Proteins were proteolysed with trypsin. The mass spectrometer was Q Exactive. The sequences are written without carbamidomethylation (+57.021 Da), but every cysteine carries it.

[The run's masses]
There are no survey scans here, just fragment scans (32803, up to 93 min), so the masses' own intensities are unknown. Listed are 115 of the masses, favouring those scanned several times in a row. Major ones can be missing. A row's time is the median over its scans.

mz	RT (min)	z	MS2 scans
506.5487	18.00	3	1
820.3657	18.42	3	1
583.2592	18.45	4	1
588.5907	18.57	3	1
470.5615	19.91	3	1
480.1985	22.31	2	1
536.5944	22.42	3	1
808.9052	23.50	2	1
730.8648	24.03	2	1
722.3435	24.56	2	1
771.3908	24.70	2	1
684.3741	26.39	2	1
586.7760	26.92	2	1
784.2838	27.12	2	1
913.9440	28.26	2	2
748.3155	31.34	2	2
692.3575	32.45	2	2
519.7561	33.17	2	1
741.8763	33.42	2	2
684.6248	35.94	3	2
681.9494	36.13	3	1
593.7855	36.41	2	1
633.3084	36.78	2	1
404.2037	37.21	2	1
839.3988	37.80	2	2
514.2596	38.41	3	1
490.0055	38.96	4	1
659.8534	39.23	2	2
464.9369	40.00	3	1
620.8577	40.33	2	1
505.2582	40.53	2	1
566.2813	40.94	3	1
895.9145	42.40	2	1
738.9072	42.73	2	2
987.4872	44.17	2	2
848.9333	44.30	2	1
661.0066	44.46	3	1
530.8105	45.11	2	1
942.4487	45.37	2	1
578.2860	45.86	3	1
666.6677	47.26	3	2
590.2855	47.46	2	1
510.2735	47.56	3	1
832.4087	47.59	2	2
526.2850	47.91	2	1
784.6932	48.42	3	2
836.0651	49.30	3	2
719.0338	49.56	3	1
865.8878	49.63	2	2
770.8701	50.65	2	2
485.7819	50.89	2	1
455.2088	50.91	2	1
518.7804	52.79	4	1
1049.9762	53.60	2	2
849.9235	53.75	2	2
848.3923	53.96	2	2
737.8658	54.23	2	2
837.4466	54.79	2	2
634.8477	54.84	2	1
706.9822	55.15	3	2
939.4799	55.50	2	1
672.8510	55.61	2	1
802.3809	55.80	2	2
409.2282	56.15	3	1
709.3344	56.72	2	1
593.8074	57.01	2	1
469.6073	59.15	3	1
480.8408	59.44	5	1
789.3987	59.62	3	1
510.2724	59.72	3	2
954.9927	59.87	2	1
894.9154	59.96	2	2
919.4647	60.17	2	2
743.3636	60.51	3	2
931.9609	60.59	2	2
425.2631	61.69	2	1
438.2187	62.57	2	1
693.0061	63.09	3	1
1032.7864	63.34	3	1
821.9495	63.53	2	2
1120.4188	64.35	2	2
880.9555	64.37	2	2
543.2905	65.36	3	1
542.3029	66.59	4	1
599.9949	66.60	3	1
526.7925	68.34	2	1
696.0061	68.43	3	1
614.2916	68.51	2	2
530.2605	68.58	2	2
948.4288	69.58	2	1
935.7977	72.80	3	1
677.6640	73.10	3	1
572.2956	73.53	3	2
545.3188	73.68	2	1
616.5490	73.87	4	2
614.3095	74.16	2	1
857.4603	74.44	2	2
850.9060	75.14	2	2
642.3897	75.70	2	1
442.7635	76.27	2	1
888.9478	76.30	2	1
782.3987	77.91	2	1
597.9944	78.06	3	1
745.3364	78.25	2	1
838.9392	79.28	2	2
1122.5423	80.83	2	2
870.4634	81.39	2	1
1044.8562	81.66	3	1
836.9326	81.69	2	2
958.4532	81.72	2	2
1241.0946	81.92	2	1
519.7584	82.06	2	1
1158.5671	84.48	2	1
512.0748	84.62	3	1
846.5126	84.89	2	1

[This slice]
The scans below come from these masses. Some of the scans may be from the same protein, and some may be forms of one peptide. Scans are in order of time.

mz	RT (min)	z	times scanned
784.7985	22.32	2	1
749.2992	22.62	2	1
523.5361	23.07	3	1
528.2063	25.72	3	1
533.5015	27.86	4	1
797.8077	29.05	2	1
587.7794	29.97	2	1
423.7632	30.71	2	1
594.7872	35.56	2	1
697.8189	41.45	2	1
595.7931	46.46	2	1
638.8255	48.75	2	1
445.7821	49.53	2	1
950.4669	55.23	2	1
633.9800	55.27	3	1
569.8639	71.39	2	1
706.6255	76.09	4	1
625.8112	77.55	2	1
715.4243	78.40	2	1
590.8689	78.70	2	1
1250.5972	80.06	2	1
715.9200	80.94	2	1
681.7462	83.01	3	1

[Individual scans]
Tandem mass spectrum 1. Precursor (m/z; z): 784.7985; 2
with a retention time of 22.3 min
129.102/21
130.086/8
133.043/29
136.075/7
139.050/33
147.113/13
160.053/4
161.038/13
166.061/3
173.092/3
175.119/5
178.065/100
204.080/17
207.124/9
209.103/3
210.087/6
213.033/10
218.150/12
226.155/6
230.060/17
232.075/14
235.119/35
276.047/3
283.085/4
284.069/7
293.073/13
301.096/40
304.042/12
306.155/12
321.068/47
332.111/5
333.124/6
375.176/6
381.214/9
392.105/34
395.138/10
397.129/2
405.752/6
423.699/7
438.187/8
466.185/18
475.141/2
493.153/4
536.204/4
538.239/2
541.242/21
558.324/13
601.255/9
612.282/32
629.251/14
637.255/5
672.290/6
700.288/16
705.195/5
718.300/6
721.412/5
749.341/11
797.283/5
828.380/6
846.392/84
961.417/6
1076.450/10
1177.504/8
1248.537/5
Interpreted peaks: 846.392 = y7, 321.068 = b2, 235.119 = int. PH, 392.105 = b3, 612.282 = y5, 133.043 = a1, 541.242 = y4, 129.102 = y1-H2O, 466.185 = int. PHAC, 204.080 = int. CA-CO, 700.288 = int. PHACYA, 232.075 = int. CA, 629.251 = int. PHACY, 147.113 = y1, 293.073 = a2, 218.150 = y2, 306.155 = int. PHA, 749.341 = y6, 395.138 = int. ACY, 1076.450 = y9, 207.124 = int. PH-CO, 381.214 = y3, 130.086 = y1-NH3, 1177.504 = y10, 136.075 = imm Y, 423.699 = y7^2+, 961.417 = y8, 375.176 = y6^2+, 333.124 = int. CAT, 1248.537 = y11, 705.195 = b6-H2O, 332.111 = int. TDD, 493.153 = b4, 173.092 = int. AT, 209.103 = int. HA, 475.141 = b4-H2O
Candidate: CCATDDPHACYAK
Certainty: 0.99
Lower-ranked matches: none in contention

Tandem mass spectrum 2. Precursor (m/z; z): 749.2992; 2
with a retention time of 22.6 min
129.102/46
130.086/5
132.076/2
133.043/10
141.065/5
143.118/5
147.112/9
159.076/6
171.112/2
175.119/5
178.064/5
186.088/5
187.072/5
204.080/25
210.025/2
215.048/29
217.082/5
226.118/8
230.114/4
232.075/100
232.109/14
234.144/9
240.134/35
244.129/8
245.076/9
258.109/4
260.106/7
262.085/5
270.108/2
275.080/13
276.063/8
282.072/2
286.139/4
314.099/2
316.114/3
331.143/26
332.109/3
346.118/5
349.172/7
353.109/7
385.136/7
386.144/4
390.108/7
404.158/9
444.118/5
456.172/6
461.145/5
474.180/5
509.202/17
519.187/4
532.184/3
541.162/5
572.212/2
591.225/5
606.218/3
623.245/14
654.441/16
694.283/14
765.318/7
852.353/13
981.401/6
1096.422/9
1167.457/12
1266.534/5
Interpreted peaks: 232.075 = b2, 331.143 = b3, 204.080 = a2, 509.202 = y4, 694.283 = y6, 232.109 = int. CV-CO, 623.245 = y5, 275.080 = int. NC, 852.353 = y8, 1167.457 = y11, 133.043 = imm C(cam), 1096.422 = y10, 234.144 = y2, 404.158 = int. CDK, 245.076 = int. DE, 244.129 = int. DK, 276.063 = int. CD, 260.106 = int. CV, 765.318 = y7, 390.108 = int. NCD, 349.172 = y3, 981.401 = y9, 159.076 = int. SA, 186.088 = int. AN, 141.065 = int. SA-H2O, 187.072 = int. AD, 143.118 = int. VA-CO, 346.118 = int. ANC, 1266.534 = y12, 461.145 = int. ANCD, 217.082 = int. ES, 230.114 = int. SAA, 286.139 = int. VAD, 606.218 = y5-NH3, 332.109 = int. DES, 316.114 = int. ADE, 171.112 = int. VA, 314.099 = int. DES-H2O
Candidate: ACVADESAANCDKS
Certainty: 0.99
Lower-ranked matches: none in contention

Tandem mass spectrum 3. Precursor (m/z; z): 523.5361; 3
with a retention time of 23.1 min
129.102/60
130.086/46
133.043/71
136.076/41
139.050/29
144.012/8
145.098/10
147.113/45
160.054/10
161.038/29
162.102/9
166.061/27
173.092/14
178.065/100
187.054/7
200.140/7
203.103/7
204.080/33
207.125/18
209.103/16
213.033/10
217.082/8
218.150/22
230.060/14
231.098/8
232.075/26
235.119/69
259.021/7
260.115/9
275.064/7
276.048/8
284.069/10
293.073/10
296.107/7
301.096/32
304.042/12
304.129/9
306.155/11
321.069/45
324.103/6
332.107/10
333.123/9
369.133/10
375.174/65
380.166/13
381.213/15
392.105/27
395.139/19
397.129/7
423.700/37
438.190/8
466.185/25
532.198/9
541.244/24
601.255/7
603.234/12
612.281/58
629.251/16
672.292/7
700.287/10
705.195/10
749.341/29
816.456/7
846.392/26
The same neutral mass as scan 1, in a different charge state. The peaks in common include that scan's y2, y3, y4, y5, y6, y6^2+, y7 and y7^2+.
Interpreted peaks: 133.043 = a1, 235.119 = int. PH, 375.174 = y6^2+, 129.102 = y1-H2O, 612.281 = y5, 130.086 = y1-NH3, 321.069 = b2, 147.113 = y1, 136.076 = imm Y, 423.700 = y7^2+, 204.080 = int. CA-CO, 749.341 = y6, 392.105 = b3, 232.075 = int. CA, 846.392 = y7, 466.185 = int. PHAC, 541.244 = y4, 218.150 = y2, 395.139 = int. ACY, 207.125 = int. PH-CO, 209.103 = int. HA, 629.251 = int. PHACY, 381.213 = y3, 173.092 = int. AT, 306.155 = int. PHA, 293.073 = a2, 705.195 = b6-H2O, 145.098 = int. AT-CO, 369.133 = int. HAC, 332.107 = int. TDD, 700.287 = int. PHACYA, 333.123 = int. CAT, 532.198 = int. HACY, 217.082 = int. TD, 200.140 = y2-H2O, 296.107 = int. CY-CO, 324.103 = int. CY
Candidate: CCATDDPHACYAK
Certainty: 0.99
Lower-ranked matches: none in contention

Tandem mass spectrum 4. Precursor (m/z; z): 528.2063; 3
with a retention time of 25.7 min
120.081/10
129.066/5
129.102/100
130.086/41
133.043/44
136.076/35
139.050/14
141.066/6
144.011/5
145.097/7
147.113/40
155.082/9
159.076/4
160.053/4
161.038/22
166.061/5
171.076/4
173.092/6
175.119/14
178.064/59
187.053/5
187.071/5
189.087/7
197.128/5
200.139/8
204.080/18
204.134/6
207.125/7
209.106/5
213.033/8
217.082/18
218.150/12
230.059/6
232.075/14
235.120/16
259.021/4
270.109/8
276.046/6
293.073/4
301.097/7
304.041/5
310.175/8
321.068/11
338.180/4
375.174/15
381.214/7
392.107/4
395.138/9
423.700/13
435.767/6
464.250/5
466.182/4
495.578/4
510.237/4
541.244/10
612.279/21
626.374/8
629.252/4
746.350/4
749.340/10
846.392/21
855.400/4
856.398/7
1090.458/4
Interpreted peaks: none made
Candidate: unidentified

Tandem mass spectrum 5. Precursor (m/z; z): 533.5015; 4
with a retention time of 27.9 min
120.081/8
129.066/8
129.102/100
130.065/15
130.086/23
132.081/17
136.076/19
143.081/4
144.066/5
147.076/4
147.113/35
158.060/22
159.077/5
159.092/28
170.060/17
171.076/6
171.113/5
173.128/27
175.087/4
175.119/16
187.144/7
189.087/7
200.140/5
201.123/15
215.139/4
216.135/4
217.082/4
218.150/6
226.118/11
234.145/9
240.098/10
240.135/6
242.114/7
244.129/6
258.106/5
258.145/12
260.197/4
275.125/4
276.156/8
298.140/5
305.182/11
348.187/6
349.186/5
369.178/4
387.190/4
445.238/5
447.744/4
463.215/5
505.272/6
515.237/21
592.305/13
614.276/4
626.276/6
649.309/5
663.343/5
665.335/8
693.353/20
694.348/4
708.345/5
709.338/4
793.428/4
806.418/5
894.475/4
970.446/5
Interpreted peaks: 129.102 = y1-H2O, 147.113 = y1, 159.092 = imm W, 130.086 = y1-NH3, 136.076 = imm Y, 234.145 = y2, 626.276 = y5, 348.187 = y3, 970.446 = y8, 463.215 = y4, 216.135 = y2-H2O, 614.276 = y10-NH3^2+, 369.178 = y6-NH3^2+
Candidate: WDTNKIEHHTDKYDNSK
Certainty: 0.90
Lower-ranked matches: none in contention

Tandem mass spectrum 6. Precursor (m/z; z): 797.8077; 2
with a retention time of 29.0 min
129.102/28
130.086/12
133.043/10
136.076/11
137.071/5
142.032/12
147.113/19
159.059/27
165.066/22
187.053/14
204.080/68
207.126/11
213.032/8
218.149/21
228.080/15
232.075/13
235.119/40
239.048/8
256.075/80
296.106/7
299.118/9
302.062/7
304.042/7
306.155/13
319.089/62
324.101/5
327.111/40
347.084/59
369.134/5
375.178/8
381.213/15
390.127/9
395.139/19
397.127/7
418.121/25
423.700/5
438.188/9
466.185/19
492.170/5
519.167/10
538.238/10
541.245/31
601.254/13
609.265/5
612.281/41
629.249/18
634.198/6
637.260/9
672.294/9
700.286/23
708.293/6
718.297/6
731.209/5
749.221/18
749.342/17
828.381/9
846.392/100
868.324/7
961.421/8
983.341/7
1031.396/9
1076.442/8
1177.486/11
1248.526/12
Relative to scan 3, this peptide measures about 26.01 Da heavier. The peaks in common include that scan's y2, y3, y4, y5, y6, y6^2+, y7 and y7^2+. Moved by the same mass: that scan's b2 to 347.084, b3 to 418.121.
Interpreted peaks: 846.392 = y7, 204.080 = int. CA-CO, 319.089 = a2, 347.084 = b2, 612.281 = y5, 235.119 = int. PH, 541.245 = y4, 129.102 = y1-H2O, 159.059 = a1, 418.121 = b3, 700.286 = int. PHACYA, 218.149 = y2, 466.185 = int. PHAC, 395.139 = int. ACY, 147.113 = y1, 749.221 = b6, 629.249 = int. PHACY, 749.342 = y6, 381.213 = y3, 187.053 = b1, 232.075 = int. CA, 306.155 = int. PHA, 1248.526 = y11, 130.086 = y1-NH3, 207.126 = int. PH-CO, 136.076 = imm Y, 1177.486 = y10, 133.043 = imm C(cam), 519.167 = b4, 390.127 = a3, 1076.442 = y9, 375.178 = y6^2+, 961.421 = y8, 983.341 = b8, 296.106 = int. CY-CO, 634.198 = b5, 369.134 = int. HAC, 423.700 = y7^2+, 324.101 = int. CY, 492.170 = b8^2+, 731.209 = b6-H2O
Candidate: [+26.0157]-CCATDDPHACYAK
Certainty: 0.90
Lower-ranked matches: none in contention

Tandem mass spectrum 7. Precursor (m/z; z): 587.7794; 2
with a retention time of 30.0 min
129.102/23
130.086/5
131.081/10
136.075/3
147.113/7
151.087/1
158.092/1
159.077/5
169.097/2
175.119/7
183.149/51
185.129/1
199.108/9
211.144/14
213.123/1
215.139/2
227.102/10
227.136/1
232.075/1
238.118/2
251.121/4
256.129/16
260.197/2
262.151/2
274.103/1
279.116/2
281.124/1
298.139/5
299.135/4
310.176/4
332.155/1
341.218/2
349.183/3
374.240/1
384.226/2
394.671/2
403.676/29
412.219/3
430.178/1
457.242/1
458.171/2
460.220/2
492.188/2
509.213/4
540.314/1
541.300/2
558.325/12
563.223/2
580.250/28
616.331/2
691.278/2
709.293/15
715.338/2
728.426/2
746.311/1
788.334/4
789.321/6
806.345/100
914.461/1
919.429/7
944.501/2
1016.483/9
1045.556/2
Interpreted peaks: 806.345 = y7, 183.149 = int. PL-CO, 403.676 = y7^2+, 580.250 = y5, 256.129 = b3, 709.293 = y6, 211.144 = int. PL, 227.102 = int. PE, 131.081 = a2, 1016.483 = y9, 199.108 = int. PE-CO, 919.429 = y8, 175.119 = y1, 789.321 = y7-NH3, 159.077 = b2, 298.139 = int. PEA, 509.213 = y4, 788.334 = y7-H2O, 349.183 = y3, 458.171 = int. PEAC, 262.151 = y2, 492.188 = y4-NH3, 394.671 = y7-H2O^2+, 169.097 = int. AP, 563.223 = y5-NH3, 691.278 = y6-H2O, 460.220 = y8^2+, 238.118 = b3-H2O, 158.092 = y1-NH3, 332.155 = y3-NH3, 232.075 = int. AC
Candidate: SAPLPEACSSR
Certainty: 0.99
Lower-ranked matches: none in contention

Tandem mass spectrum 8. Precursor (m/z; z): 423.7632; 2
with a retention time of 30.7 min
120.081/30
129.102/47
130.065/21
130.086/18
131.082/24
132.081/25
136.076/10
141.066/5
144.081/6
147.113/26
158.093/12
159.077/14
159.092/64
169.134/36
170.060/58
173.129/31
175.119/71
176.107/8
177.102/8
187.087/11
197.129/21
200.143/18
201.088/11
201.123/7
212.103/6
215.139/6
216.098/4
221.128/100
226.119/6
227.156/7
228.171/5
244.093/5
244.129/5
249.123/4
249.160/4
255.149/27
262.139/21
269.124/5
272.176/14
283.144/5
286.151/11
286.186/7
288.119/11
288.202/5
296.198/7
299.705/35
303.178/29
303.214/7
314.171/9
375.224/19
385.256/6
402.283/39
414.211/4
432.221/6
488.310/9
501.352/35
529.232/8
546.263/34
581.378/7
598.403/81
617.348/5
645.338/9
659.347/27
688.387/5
Interpreted peaks: 221.128 = a2, 598.403 = y5, 175.119 = y1, 402.283 = y3, 299.705 = y5^2+, 501.352 = y4, 120.081 = imm F, 158.093 = y1-NH3, 286.186 = y2-NH3, 581.378 = y5-NH3, 303.214 = y2, 296.198 = int. PVV, 385.256 = y3-NH3, 249.123 = b2
Candidate: TFPVVKR
Certainty: 0.95
Lower-ranked matches: none in contention
Probable co-eluting peptide: ASAEILDK [z=2] - 147.113 = y1, 159.077 = b2, 262.139 = y2, 375.224 = y3, 488.310 = y4, 617.348 = y5, 688.387 = y6

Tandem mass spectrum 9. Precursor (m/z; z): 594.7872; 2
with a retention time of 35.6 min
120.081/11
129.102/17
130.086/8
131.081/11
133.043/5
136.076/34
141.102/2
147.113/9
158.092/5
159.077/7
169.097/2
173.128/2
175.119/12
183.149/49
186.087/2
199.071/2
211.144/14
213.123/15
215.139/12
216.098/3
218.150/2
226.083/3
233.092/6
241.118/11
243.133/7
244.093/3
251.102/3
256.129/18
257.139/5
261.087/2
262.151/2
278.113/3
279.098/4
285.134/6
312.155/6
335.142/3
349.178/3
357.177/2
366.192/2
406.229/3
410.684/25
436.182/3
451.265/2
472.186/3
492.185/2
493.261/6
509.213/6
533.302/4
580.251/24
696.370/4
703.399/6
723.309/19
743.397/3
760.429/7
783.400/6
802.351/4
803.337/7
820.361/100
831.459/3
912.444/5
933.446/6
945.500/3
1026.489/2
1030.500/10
Relative to scan 7, this peptide measures about 14.02 Da heavier. Shared peaks include that scan's b2, b3, y1, y2, y4 and y5. Moved by the same mass, divided by the ion's charge: scan 7's y6 to 723.309, y7 to 820.361, y7^2+ to 410.684, y8 to 933.446, y9 to 1030.500.
Interpreted peaks: 820.361 = y7, 183.149 = int. PL-CO, 410.684 = y7^2+, 580.251 = y5, 723.309 = y6, 256.129 = b3, 213.123 = int. PE[+14.0157]-CO, 211.144 = int. PL, 175.119 = y1, 131.081 = a2, 241.118 = int. PE[+14.0157], 1030.500 = y9, 803.337 = y7-NH3, 159.077 = b2, 933.446 = y8, 312.155 = int. PE[+14.0157]A, 509.213 = y4, 158.092 = y1-NH3, 133.043 = imm C(cam), 802.351 = y7-H2O, 472.186 = int. PE[+14.0157]AC, 169.097 = int. AP, 141.102 = int. AP-CO, 262.151 = y2, 492.185 = y4-NH3
Candidate: SAPLPE[+14.0157]ACSSR
Certainty: 0.90
Lower-ranked matches: none in contention

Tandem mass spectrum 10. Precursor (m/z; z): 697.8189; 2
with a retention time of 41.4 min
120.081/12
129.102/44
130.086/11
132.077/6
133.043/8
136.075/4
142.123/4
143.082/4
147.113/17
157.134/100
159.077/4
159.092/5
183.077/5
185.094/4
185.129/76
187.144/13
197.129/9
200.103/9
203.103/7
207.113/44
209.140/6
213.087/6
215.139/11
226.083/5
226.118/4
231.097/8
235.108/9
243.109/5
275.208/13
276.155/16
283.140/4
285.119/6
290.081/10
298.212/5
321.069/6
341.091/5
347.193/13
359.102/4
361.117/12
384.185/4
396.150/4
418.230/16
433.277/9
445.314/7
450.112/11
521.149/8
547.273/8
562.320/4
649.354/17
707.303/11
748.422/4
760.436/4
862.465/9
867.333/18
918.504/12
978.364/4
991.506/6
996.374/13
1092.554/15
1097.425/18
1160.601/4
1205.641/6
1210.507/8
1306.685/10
Interpreted peaks: none made
Candidate: no reliable match

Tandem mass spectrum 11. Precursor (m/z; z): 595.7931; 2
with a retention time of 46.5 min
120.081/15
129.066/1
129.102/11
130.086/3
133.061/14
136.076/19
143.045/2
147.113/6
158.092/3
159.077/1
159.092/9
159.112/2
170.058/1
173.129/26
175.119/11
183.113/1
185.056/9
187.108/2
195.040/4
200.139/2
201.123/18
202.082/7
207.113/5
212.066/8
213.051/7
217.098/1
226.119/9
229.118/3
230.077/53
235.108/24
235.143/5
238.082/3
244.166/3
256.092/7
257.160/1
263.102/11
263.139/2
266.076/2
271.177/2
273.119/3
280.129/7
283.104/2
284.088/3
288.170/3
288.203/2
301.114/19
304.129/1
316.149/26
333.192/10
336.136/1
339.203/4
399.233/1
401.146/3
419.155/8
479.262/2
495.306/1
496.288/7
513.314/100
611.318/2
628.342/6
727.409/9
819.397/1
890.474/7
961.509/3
Interpreted peaks: 513.314 = y4, 230.077 = b2, 235.108 = int. AY, 136.076 = imm Y, 301.114 = b3, 175.119 = y1, 226.119 = int. PQ, 727.409 = y6, 212.066 = b2-H2O, 890.474 = y7, 496.288 = y4-NH3, 213.051 = b2-NH3, 202.082 = a2, 628.342 = y5, 235.143 = int. YV-CO, 207.113 = int. AY-CO, 339.203 = int. PQL, 961.509 = y8, 284.088 = b3-NH3, 158.092 = y1-NH3, 273.119 = a3, 283.104 = b3-H2O, 263.139 = int. YV, 288.203 = y2, 611.318 = y5-NH3, 271.177 = y2-NH3, 495.306 = y4-H2O, 399.233 = y3-NH3
Candidate: DNAYVDPQLR
Certainty: 0.99
Lower-ranked matches: none in contention

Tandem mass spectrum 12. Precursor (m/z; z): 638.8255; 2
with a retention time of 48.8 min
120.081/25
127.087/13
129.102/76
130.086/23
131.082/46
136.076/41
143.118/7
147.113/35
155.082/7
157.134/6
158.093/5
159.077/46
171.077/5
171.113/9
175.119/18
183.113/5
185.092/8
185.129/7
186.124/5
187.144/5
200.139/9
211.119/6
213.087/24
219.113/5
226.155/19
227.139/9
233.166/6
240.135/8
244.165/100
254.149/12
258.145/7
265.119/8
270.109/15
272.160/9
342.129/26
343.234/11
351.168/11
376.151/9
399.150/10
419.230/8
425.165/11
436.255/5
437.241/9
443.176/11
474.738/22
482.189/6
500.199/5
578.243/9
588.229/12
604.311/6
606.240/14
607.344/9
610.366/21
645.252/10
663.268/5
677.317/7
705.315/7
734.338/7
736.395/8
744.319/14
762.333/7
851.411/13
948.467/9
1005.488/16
Interpreted peaks: 244.165 = y2, 129.102 = y1-H2O, 131.082 = a2, 159.077 = b2, 136.076 = imm Y, 147.113 = y1, 342.129 = int. PDE, 213.087 = int. PD, 130.086 = y1-NH3, 474.738 = y8^2+, 226.155 = y2-H2O, 1005.488 = y9, 270.109 = int. GPD, 606.240 = int. PDETY, 851.411 = y7, 127.087 = int. GP-CO, 254.149 = b3-H2O, 443.176 = int. PDET, 343.234 = y3, 399.150 = int. GPDE, 272.160 = b3, 171.113 = int. LG, 227.139 = y2-NH3, 607.344 = y5, 948.467 = y8, 185.092 = int. PD-CO, 265.119 = int. TY, 736.395 = y6, 155.082 = int. GP, 185.129 = int. AL, 143.118 = int. LG-CO, 157.134 = int. AL-CO
Candidate: SALGPDETYVPK
Certainty: 0.99
Lower-ranked matches: none in contention

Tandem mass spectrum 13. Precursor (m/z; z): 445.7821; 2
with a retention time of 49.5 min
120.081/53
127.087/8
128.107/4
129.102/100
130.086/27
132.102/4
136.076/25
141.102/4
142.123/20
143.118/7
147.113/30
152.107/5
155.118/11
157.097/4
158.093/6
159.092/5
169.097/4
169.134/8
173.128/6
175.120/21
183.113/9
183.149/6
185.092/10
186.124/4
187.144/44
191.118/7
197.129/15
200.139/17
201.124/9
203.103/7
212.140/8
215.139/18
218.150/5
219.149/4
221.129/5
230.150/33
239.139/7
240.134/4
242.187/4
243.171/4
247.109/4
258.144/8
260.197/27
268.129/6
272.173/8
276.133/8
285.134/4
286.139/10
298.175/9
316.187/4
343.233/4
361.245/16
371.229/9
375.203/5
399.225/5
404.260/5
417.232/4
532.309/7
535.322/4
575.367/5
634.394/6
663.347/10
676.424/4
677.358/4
Interpreted peaks: 187.144 = a2, 260.197 = y2, 215.139 = b2, 361.245 = y3, 197.129 = b2-H2O, 298.175 = b3-H2O, 371.229 = b7-H2O^2+, 399.225 = b4-H2O, 316.187 = b3, 417.232 = b4, 242.187 = y2-H2O, 676.424 = y6, 343.233 = y3-H2O, 243.171 = y2-NH3, 132.102 = y1
Candidate: ITTTITKL
Certainty: 0.99
Lower-ranked matches: none in contention

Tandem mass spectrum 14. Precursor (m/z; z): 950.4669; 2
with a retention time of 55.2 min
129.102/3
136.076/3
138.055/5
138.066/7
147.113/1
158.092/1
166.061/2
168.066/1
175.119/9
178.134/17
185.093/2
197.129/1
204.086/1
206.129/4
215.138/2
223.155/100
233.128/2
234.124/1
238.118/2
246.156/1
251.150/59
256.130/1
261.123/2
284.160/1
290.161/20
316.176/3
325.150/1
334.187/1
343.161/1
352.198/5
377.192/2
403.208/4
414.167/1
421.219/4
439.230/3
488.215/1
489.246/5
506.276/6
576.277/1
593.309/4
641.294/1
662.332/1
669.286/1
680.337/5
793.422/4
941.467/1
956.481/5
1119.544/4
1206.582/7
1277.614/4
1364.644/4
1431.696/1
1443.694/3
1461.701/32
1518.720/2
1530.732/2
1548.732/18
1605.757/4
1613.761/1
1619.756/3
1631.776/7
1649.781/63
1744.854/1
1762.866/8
Interpreted peaks: 223.155 = a2, 1649.781 = y15, 251.150 = b2, 1461.701 = y13, 1548.732 = y14, 175.119 = y1, 1762.866 = y16, 1206.582 = y10, 1631.776 = y15-H2O, 506.276 = y4, 489.246 = y4-NH3, 956.481 = y8, 352.198 = b3, 680.337 = y6, 793.422 = y7, 1277.614 = y11, 1119.544 = y9, 1364.644 = y12, 593.309 = y5, 421.219 = b4-H2O, 439.230 = b4, 136.076 = imm Y, 1443.694 = y13-H2O, 238.118 = int. PSA-H2O, 1530.732 = y14-H2O, 233.128 = int. PY-CO, 261.123 = int. PY, 185.093 = int. SP, 215.138 = int. IT, 662.332 = y6-H2O, 197.129 = int. IT-H2O, 256.130 = int. PSA, 1744.854 = y16-H2O, 669.286 = int. PSASYY, 246.156 = y2, 343.161 = int. SPSA, 334.187 = b3-H2O, 414.167 = int. SYY, 576.277 = y5-NH3, 941.467 = precursor-H2O^2+, 158.092 = y1-NH3
Candidate: HITSPSASYYLSSPYAR
Certainty: 0.99
Lower-ranked matches: none in contention

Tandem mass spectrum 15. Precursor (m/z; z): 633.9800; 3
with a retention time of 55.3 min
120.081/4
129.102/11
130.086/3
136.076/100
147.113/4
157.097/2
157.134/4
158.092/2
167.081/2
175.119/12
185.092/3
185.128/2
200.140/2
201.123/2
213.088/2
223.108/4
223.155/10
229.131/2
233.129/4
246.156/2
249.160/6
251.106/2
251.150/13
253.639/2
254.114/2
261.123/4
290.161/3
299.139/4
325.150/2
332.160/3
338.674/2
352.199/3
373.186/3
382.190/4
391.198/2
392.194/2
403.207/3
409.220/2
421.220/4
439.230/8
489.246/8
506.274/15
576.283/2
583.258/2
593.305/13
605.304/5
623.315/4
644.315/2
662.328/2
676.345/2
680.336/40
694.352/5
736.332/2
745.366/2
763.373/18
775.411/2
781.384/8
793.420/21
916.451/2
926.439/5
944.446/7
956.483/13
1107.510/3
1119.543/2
The same neutral mass as scan 14, at another charge and at about the same time. The peaks in common include that scan's y1, y2, y4, y5, y6, y7, y8 and y9.
Interpreted peaks: 136.076 = imm Y, 680.336 = y6, 793.420 = y7, 763.373 = b8-H2O, 506.274 = y4, 251.150 = b2, 593.305 = y5, 956.483 = y8, 175.119 = y1, 223.155 = a2, 781.384 = b8, 439.230 = b4, 489.246 = y4-NH3, 944.446 = b9, 605.304 = b6-H2O, 694.352 = b7, 926.439 = b9-H2O, 382.190 = b8-H2O^2+, 233.129 = int. PY-CO, 261.123 = int. PY, 623.315 = b6, 421.220 = b4-H2O, 332.160 = y6-NH3^2+, 185.092 = int. SP, 352.199 = b3, 1107.510 = b10, 158.092 = y1-NH3, 253.639 = y4^2+, 916.451 = a9, 1119.543 = y9, 662.328 = y6-H2O, 676.345 = b7-H2O, 409.220 = y3, 338.674 = b7-H2O^2+, 775.411 = y7-H2O, 246.156 = y2, 576.283 = y5-NH3, 391.198 = b8^2+, 167.081 = int. SP-H2O, 229.131 = y2-NH3, 157.097 = int. SP-CO, 392.194 = y3-NH3, 201.123 = int. LS
Candidate: HITSPSASYYLSSPYAR
Certainty: 0.99
Lower-ranked matches: none in contention

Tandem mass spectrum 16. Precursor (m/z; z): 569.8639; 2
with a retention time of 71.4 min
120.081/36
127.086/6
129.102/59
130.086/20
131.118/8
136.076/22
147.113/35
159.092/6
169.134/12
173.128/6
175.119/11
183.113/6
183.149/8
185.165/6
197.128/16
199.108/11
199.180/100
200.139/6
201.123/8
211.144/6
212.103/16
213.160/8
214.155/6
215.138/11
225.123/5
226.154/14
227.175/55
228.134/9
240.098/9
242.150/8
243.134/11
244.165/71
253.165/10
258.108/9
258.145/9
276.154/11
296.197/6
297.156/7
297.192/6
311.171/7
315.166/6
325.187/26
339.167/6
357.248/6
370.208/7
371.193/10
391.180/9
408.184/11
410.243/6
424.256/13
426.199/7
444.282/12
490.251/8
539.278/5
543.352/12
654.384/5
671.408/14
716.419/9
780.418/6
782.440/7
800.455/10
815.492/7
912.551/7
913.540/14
Interpreted peaks: 199.180 = a2, 244.165 = y2, 129.102 = y1-H2O, 227.175 = b2, 147.113 = y1, 130.086 = y1-NH3, 671.408 = y6, 226.154 = y2-H2O, 444.282 = y4, 543.352 = y5, 297.156 = int. QVS-H2O, 370.208 = int. LQQ, 912.551 = y8, 782.440 = y7-NH3, 315.166 = int. QVS, 357.248 = y3, 654.384 = y6-NH3
Candidate: LLLQQVSLPK
Certainty: 0.99
Lower-ranked matches: none in contention

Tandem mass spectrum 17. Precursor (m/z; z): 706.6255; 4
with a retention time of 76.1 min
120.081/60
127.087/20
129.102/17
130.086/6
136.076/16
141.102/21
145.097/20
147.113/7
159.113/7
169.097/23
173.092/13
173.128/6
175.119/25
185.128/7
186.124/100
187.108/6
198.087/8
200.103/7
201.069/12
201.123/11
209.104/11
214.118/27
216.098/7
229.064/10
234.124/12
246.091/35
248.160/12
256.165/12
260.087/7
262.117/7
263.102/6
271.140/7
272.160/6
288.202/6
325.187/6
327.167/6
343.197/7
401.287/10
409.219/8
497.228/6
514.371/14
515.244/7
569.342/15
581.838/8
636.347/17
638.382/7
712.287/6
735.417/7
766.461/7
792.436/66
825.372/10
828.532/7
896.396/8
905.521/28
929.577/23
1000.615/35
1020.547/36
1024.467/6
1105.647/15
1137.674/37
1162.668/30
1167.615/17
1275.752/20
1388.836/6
Interpreted peaks: 120.081 = imm F, 1137.674 = y10, 1000.615 = y9, 175.119 = y1, 929.577 = y8, 145.097 = a2, 569.342 = y10^2+, 514.371 = y4, 173.092 = b2, 401.287 = y3, 825.372 = b8, 828.532 = y7, 712.287 = b7, 288.202 = y2, 1024.467 = b10
Candidate: ATTDEHGLAQFSVNTIHATSNILIIR with an M+1 precursor
Certainty: 0.98
Lower-ranked matches: none in contention

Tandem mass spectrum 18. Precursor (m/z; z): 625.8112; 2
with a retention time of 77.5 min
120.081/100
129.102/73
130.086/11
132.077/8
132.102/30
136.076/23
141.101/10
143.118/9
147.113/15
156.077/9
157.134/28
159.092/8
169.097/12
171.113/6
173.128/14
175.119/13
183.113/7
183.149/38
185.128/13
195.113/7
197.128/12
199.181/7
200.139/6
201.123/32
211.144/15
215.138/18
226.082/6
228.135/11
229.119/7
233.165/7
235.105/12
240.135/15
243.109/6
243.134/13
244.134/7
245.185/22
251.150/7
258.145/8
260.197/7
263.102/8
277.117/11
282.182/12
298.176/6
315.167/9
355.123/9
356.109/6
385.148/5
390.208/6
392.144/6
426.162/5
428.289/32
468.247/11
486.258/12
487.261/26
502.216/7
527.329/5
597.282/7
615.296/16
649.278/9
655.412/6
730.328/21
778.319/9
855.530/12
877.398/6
Interpreted peaks: 120.081 = imm F, 201.123 = a2, 132.102 = y1, 245.185 = y2, 730.328 = b6, 615.296 = b5, 486.258 = b4, 468.247 = b4-H2O, 229.119 = b2, 502.216 = int. KEED, 597.282 = b5-H2O, 877.398 = b7, 392.144 = int. EDF
Candidate: DLKEEDFELL
Certainty: 0.99
Lower-ranked matches: none in contention

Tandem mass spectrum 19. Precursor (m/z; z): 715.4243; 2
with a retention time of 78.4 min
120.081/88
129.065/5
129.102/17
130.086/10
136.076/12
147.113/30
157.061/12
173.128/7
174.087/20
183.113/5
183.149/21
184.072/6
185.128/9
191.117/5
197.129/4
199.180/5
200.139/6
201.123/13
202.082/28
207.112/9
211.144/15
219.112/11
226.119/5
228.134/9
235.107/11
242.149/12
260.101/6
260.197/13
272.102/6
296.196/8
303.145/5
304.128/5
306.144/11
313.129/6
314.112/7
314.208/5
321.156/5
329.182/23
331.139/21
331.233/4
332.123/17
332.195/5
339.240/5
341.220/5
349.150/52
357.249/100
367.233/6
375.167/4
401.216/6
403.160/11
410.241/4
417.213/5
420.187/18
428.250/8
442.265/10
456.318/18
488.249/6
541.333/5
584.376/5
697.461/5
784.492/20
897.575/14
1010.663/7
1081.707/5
Interpreted peaks: 357.249 = y3, 120.081 = imm F, 349.150 = b3, 147.113 = y1, 202.082 = b2, 329.182 = int. SLQ, 183.149 = int. PL-CO, 331.139 = b3-H2O, 174.087 = a2, 784.492 = y7, 420.187 = b4, 456.318 = y4, 129.102 = y1-H2O, 332.123 = b3-NH3, 211.144 = int. PL, 897.575 = y8, 201.123 = int. LS, 260.197 = y2, 242.149 = int. LQ, 219.112 = int. FA, 306.144 = int. SFA, 235.107 = int. SF, 403.160 = b4-NH3, 130.086 = y1-NH3, 442.265 = int. LSLQ, 228.134 = int. QV, 207.112 = int. SF-CO, 185.128 = int. AL, 428.250 = int. SLQV, 296.196 = int. LLS-H2O, 173.128 = int. LS-CO, 1010.663 = y9, 184.072 = b2-H2O, 200.139 = int. QV-CO, 697.461 = y6, 339.240 = y3-H2O, 191.117 = int. FA-CO, 314.208 = int. LLS, 183.113 = int. LS-H2O, 321.156 = a3, 584.376 = y5, 332.195 = int. FAL, 341.220 = int. LQV, 197.129 = int. VP
Candidate: NSFALLSLQVPLK
Certainty: 0.99
Lower-ranked matches: none in contention

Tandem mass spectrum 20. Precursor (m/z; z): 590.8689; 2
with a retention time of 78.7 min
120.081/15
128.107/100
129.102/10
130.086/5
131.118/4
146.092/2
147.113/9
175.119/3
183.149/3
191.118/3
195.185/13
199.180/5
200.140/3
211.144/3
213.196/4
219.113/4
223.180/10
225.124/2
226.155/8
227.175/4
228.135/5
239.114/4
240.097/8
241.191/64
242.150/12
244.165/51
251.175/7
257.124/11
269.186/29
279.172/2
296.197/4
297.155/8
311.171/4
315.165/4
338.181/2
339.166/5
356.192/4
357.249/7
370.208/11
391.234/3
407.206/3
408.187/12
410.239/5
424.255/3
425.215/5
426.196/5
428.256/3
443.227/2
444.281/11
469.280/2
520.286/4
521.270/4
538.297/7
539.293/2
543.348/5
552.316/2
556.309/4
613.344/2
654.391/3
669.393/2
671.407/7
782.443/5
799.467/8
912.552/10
Compared with scan 16, this peptide measures about 42.01 Da heavier. Recurring here: scan 16's y1, y2, y3, y4, y5, y6 and y8. Moved by the same mass: that scan's b2 to 269.186.
Interpreted peaks: 128.107 = a1, 241.191 = a2, 244.165 = y2, 269.186 = b2, 242.150 = int. LQ, 257.124 = int. QQ, 370.208 = int. LQQ, 444.281 = y4, 129.102 = y1-H2O, 912.552 = y8, 147.113 = y1, 226.155 = y2-H2O, 799.467 = y7, 297.155 = int. QVS-H2O, 251.175 = b2-H2O, 671.407 = y6, 357.249 = y3, 228.135 = int. QV, 782.443 = y7-NH3, 130.086 = y1-NH3, 543.348 = y5, 199.180 = int. LL-CO, 356.192 = int. QQV, 315.165 = int. QVS, 227.175 = int. LL, 200.140 = int. QV-CO, 183.149 = int. LP-CO, 391.234 = y7-H2O^2+, 211.144 = int. LP, 443.227 = int. QQVS, 469.280 = int. LQQV
Candidate: [+42.0106]-LLLQQVSLPK
Certainty: 0.85
Lower-ranked matches: none in contention

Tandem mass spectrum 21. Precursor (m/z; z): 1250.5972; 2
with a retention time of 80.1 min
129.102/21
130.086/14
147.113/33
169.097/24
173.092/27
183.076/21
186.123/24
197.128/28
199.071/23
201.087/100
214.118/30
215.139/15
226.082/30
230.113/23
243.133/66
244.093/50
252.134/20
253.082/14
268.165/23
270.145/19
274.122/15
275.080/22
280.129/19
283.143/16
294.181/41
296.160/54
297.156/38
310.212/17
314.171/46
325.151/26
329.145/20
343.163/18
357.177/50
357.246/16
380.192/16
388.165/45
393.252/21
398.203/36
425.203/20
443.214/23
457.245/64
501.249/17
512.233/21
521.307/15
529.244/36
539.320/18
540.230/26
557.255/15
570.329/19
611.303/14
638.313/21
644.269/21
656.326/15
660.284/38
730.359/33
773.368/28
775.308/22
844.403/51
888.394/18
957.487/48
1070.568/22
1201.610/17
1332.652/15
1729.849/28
Interpreted peaks: 201.087 = b2, 243.133 = int. LE, 457.245 = y3, 296.160 = b3-H2O, 844.403 = y6, 244.093 = int. EN, 357.177 = int. LEN, 957.487 = y7, 314.171 = b3, 388.165 = int. LNC, 294.181 = y2, 660.284 = int. PATQMM, 529.244 = int. PATQM, 398.203 = int. PATQ, 147.113 = y1, 730.359 = y5, 214.118 = int. NV, 226.082 = int. EN-H2O, 1729.849 = y14, 173.092 = a2, 540.230 = b5-NH3, 325.151 = int. ENV-H2O, 169.097 = int. PA, 186.123 = int. NV-CO, 443.214 = b4, 230.113 = int. TQ, 1070.568 = y8, 275.080 = int. NC, 183.076 = b2-H2O, 129.102 = y1-H2O, 638.313 = b6-H2O, 329.145 = int. NVD, 252.134 = int. PAT-H2O, 425.203 = b4-H2O, 570.329 = y4, 270.145 = int. PAT, 343.163 = int. ENV, 1201.610 = y9, 501.249 = int. ILNC, 274.122 = int. CI, 557.255 = b5, 1332.652 = y10, 215.139 = int. LE-CO, 656.326 = b6, 130.086 = y1-NH3
Candidate: EALENVDPATQMMILNCIYFK
Certainty: 0.99
Lower-ranked matches: none in contention

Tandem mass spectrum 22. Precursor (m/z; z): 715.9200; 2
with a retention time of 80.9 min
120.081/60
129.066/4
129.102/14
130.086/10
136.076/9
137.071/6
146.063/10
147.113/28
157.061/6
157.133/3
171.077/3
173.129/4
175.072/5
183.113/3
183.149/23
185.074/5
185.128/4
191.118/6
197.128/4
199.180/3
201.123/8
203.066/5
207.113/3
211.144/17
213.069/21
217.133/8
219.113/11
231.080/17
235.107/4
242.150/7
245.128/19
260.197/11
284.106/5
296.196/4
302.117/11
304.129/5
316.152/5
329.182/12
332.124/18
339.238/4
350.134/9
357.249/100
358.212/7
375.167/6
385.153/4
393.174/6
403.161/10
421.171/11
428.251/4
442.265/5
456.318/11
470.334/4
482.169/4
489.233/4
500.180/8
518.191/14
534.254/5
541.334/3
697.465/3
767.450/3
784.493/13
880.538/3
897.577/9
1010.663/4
Relative to scan 19, this peptide measures about 0.99 Da heavier. Shared peaks include scan 19's y1, y2, y3, y4, y6, y7, y8 and y9. Moved by the same mass: that scan's b3 to 350.134, b4 to 421.171.
Interpreted peaks: 357.249 = y3, 120.081 = imm F, 147.113 = y1, 183.149 = int. PL-CO, 332.124 = b3-H2O, 211.144 = int. PL, 129.102 = y1-H2O, 784.493 = y7, 329.182 = int. SLQ, 219.113 = int. FA, 456.318 = y4, 421.171 = b4, 260.197 = y2, 403.161 = b4-H2O, 130.086 = y1-NH3, 350.134 = b3, 897.577 = y8, 201.123 = int. LS, 242.150 = int. LQ, 191.118 = int. FA-CO, 393.174 = a4, 442.265 = int. LSLQ, 175.072 = a2, 203.066 = b2, 534.254 = b5, 339.238 = y3-H2O, 1010.663 = y9, 428.251 = int. SLQV, 197.128 = int. VP, 235.107 = int. SF, 173.129 = int. LS-CO, 185.128 = int. AL, 207.113 = int. SF-CO, 157.133 = int. AL-CO, 183.113 = int. LS-H2O, 697.465 = y6
Candidate: N[+0.9840]SFALLSLQVPLK
Certainty: 0.90
Lower-ranked matches: none in contention

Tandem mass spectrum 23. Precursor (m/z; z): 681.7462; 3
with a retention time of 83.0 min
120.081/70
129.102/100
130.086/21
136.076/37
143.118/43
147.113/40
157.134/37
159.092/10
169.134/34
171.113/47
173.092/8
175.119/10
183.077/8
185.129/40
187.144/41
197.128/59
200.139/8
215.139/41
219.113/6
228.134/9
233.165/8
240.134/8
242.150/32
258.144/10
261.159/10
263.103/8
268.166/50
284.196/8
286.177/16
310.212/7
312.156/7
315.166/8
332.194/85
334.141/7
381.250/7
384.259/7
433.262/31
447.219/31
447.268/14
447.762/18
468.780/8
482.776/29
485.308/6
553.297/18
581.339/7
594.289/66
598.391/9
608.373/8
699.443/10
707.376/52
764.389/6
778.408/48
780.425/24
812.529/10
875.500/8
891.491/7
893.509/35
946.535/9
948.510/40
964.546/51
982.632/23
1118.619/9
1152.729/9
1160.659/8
Interpreted peaks: 129.102 = y1-H2O, 332.194 = y3, 120.081 = imm F, 594.289 = y5, 707.376 = y6, 268.166 = int. LTA-H2O, 778.408 = y7, 948.510 = y9, 147.113 = y1, 242.150 = int. GLA, 447.219 = y4, 982.632 = b10, 130.086 = y1-NH3, 286.177 = int. LTA, 258.144 = y2-NH3, 812.529 = b8, 699.443 = b7, 598.391 = b6, 1118.619 = y11, 228.134 = int. GLG, 1152.729 = b12, 284.196 = int. LLG, 200.139 = b2, 315.166 = y3-NH3, 891.491 = y8, 485.308 = b5
Candidate: AKLTALTLLGLGLALFDGQK
Certainty: 0.99
Lower-ranked matches: none in contention

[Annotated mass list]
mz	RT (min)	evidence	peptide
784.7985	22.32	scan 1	CCATDDPHACYAK
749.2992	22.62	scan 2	ACVADESAANCDKS
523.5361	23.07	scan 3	CCATDDPHACYAK
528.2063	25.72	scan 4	no label
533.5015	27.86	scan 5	WDTNKIEHHTDKYDNSK
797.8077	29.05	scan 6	[+26.0157]-CCATDDPHACYAK
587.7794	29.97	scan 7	SAPLPEACSSR
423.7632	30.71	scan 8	TFPVVKR
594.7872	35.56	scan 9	SAPLPE[+14.0157]ACSSR
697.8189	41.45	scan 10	no label
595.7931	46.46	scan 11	DNAYVDPQLR
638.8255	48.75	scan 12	SALGPDETYVPK
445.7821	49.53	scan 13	ITTTITKL
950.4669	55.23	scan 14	HITSPSASYYLSSPYAR
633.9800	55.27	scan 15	HITSPSASYYLSSPYAR
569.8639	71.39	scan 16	LLLQQVSLPK
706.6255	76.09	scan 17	ATTDEHGLAQFSVNTIHATSNILIIR with an M+1 precursor
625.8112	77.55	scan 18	DLKEEDFELL
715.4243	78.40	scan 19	NSFALLSLQVPLK
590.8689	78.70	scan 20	[+42.0106]-LLLQQVSLPK
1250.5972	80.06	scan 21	EALENVDPATQMMILNCIYFK
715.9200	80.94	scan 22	N[+0.9840]SFALLSLQVPLK
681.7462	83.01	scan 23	AKLTALTLLGLGLALFDGQK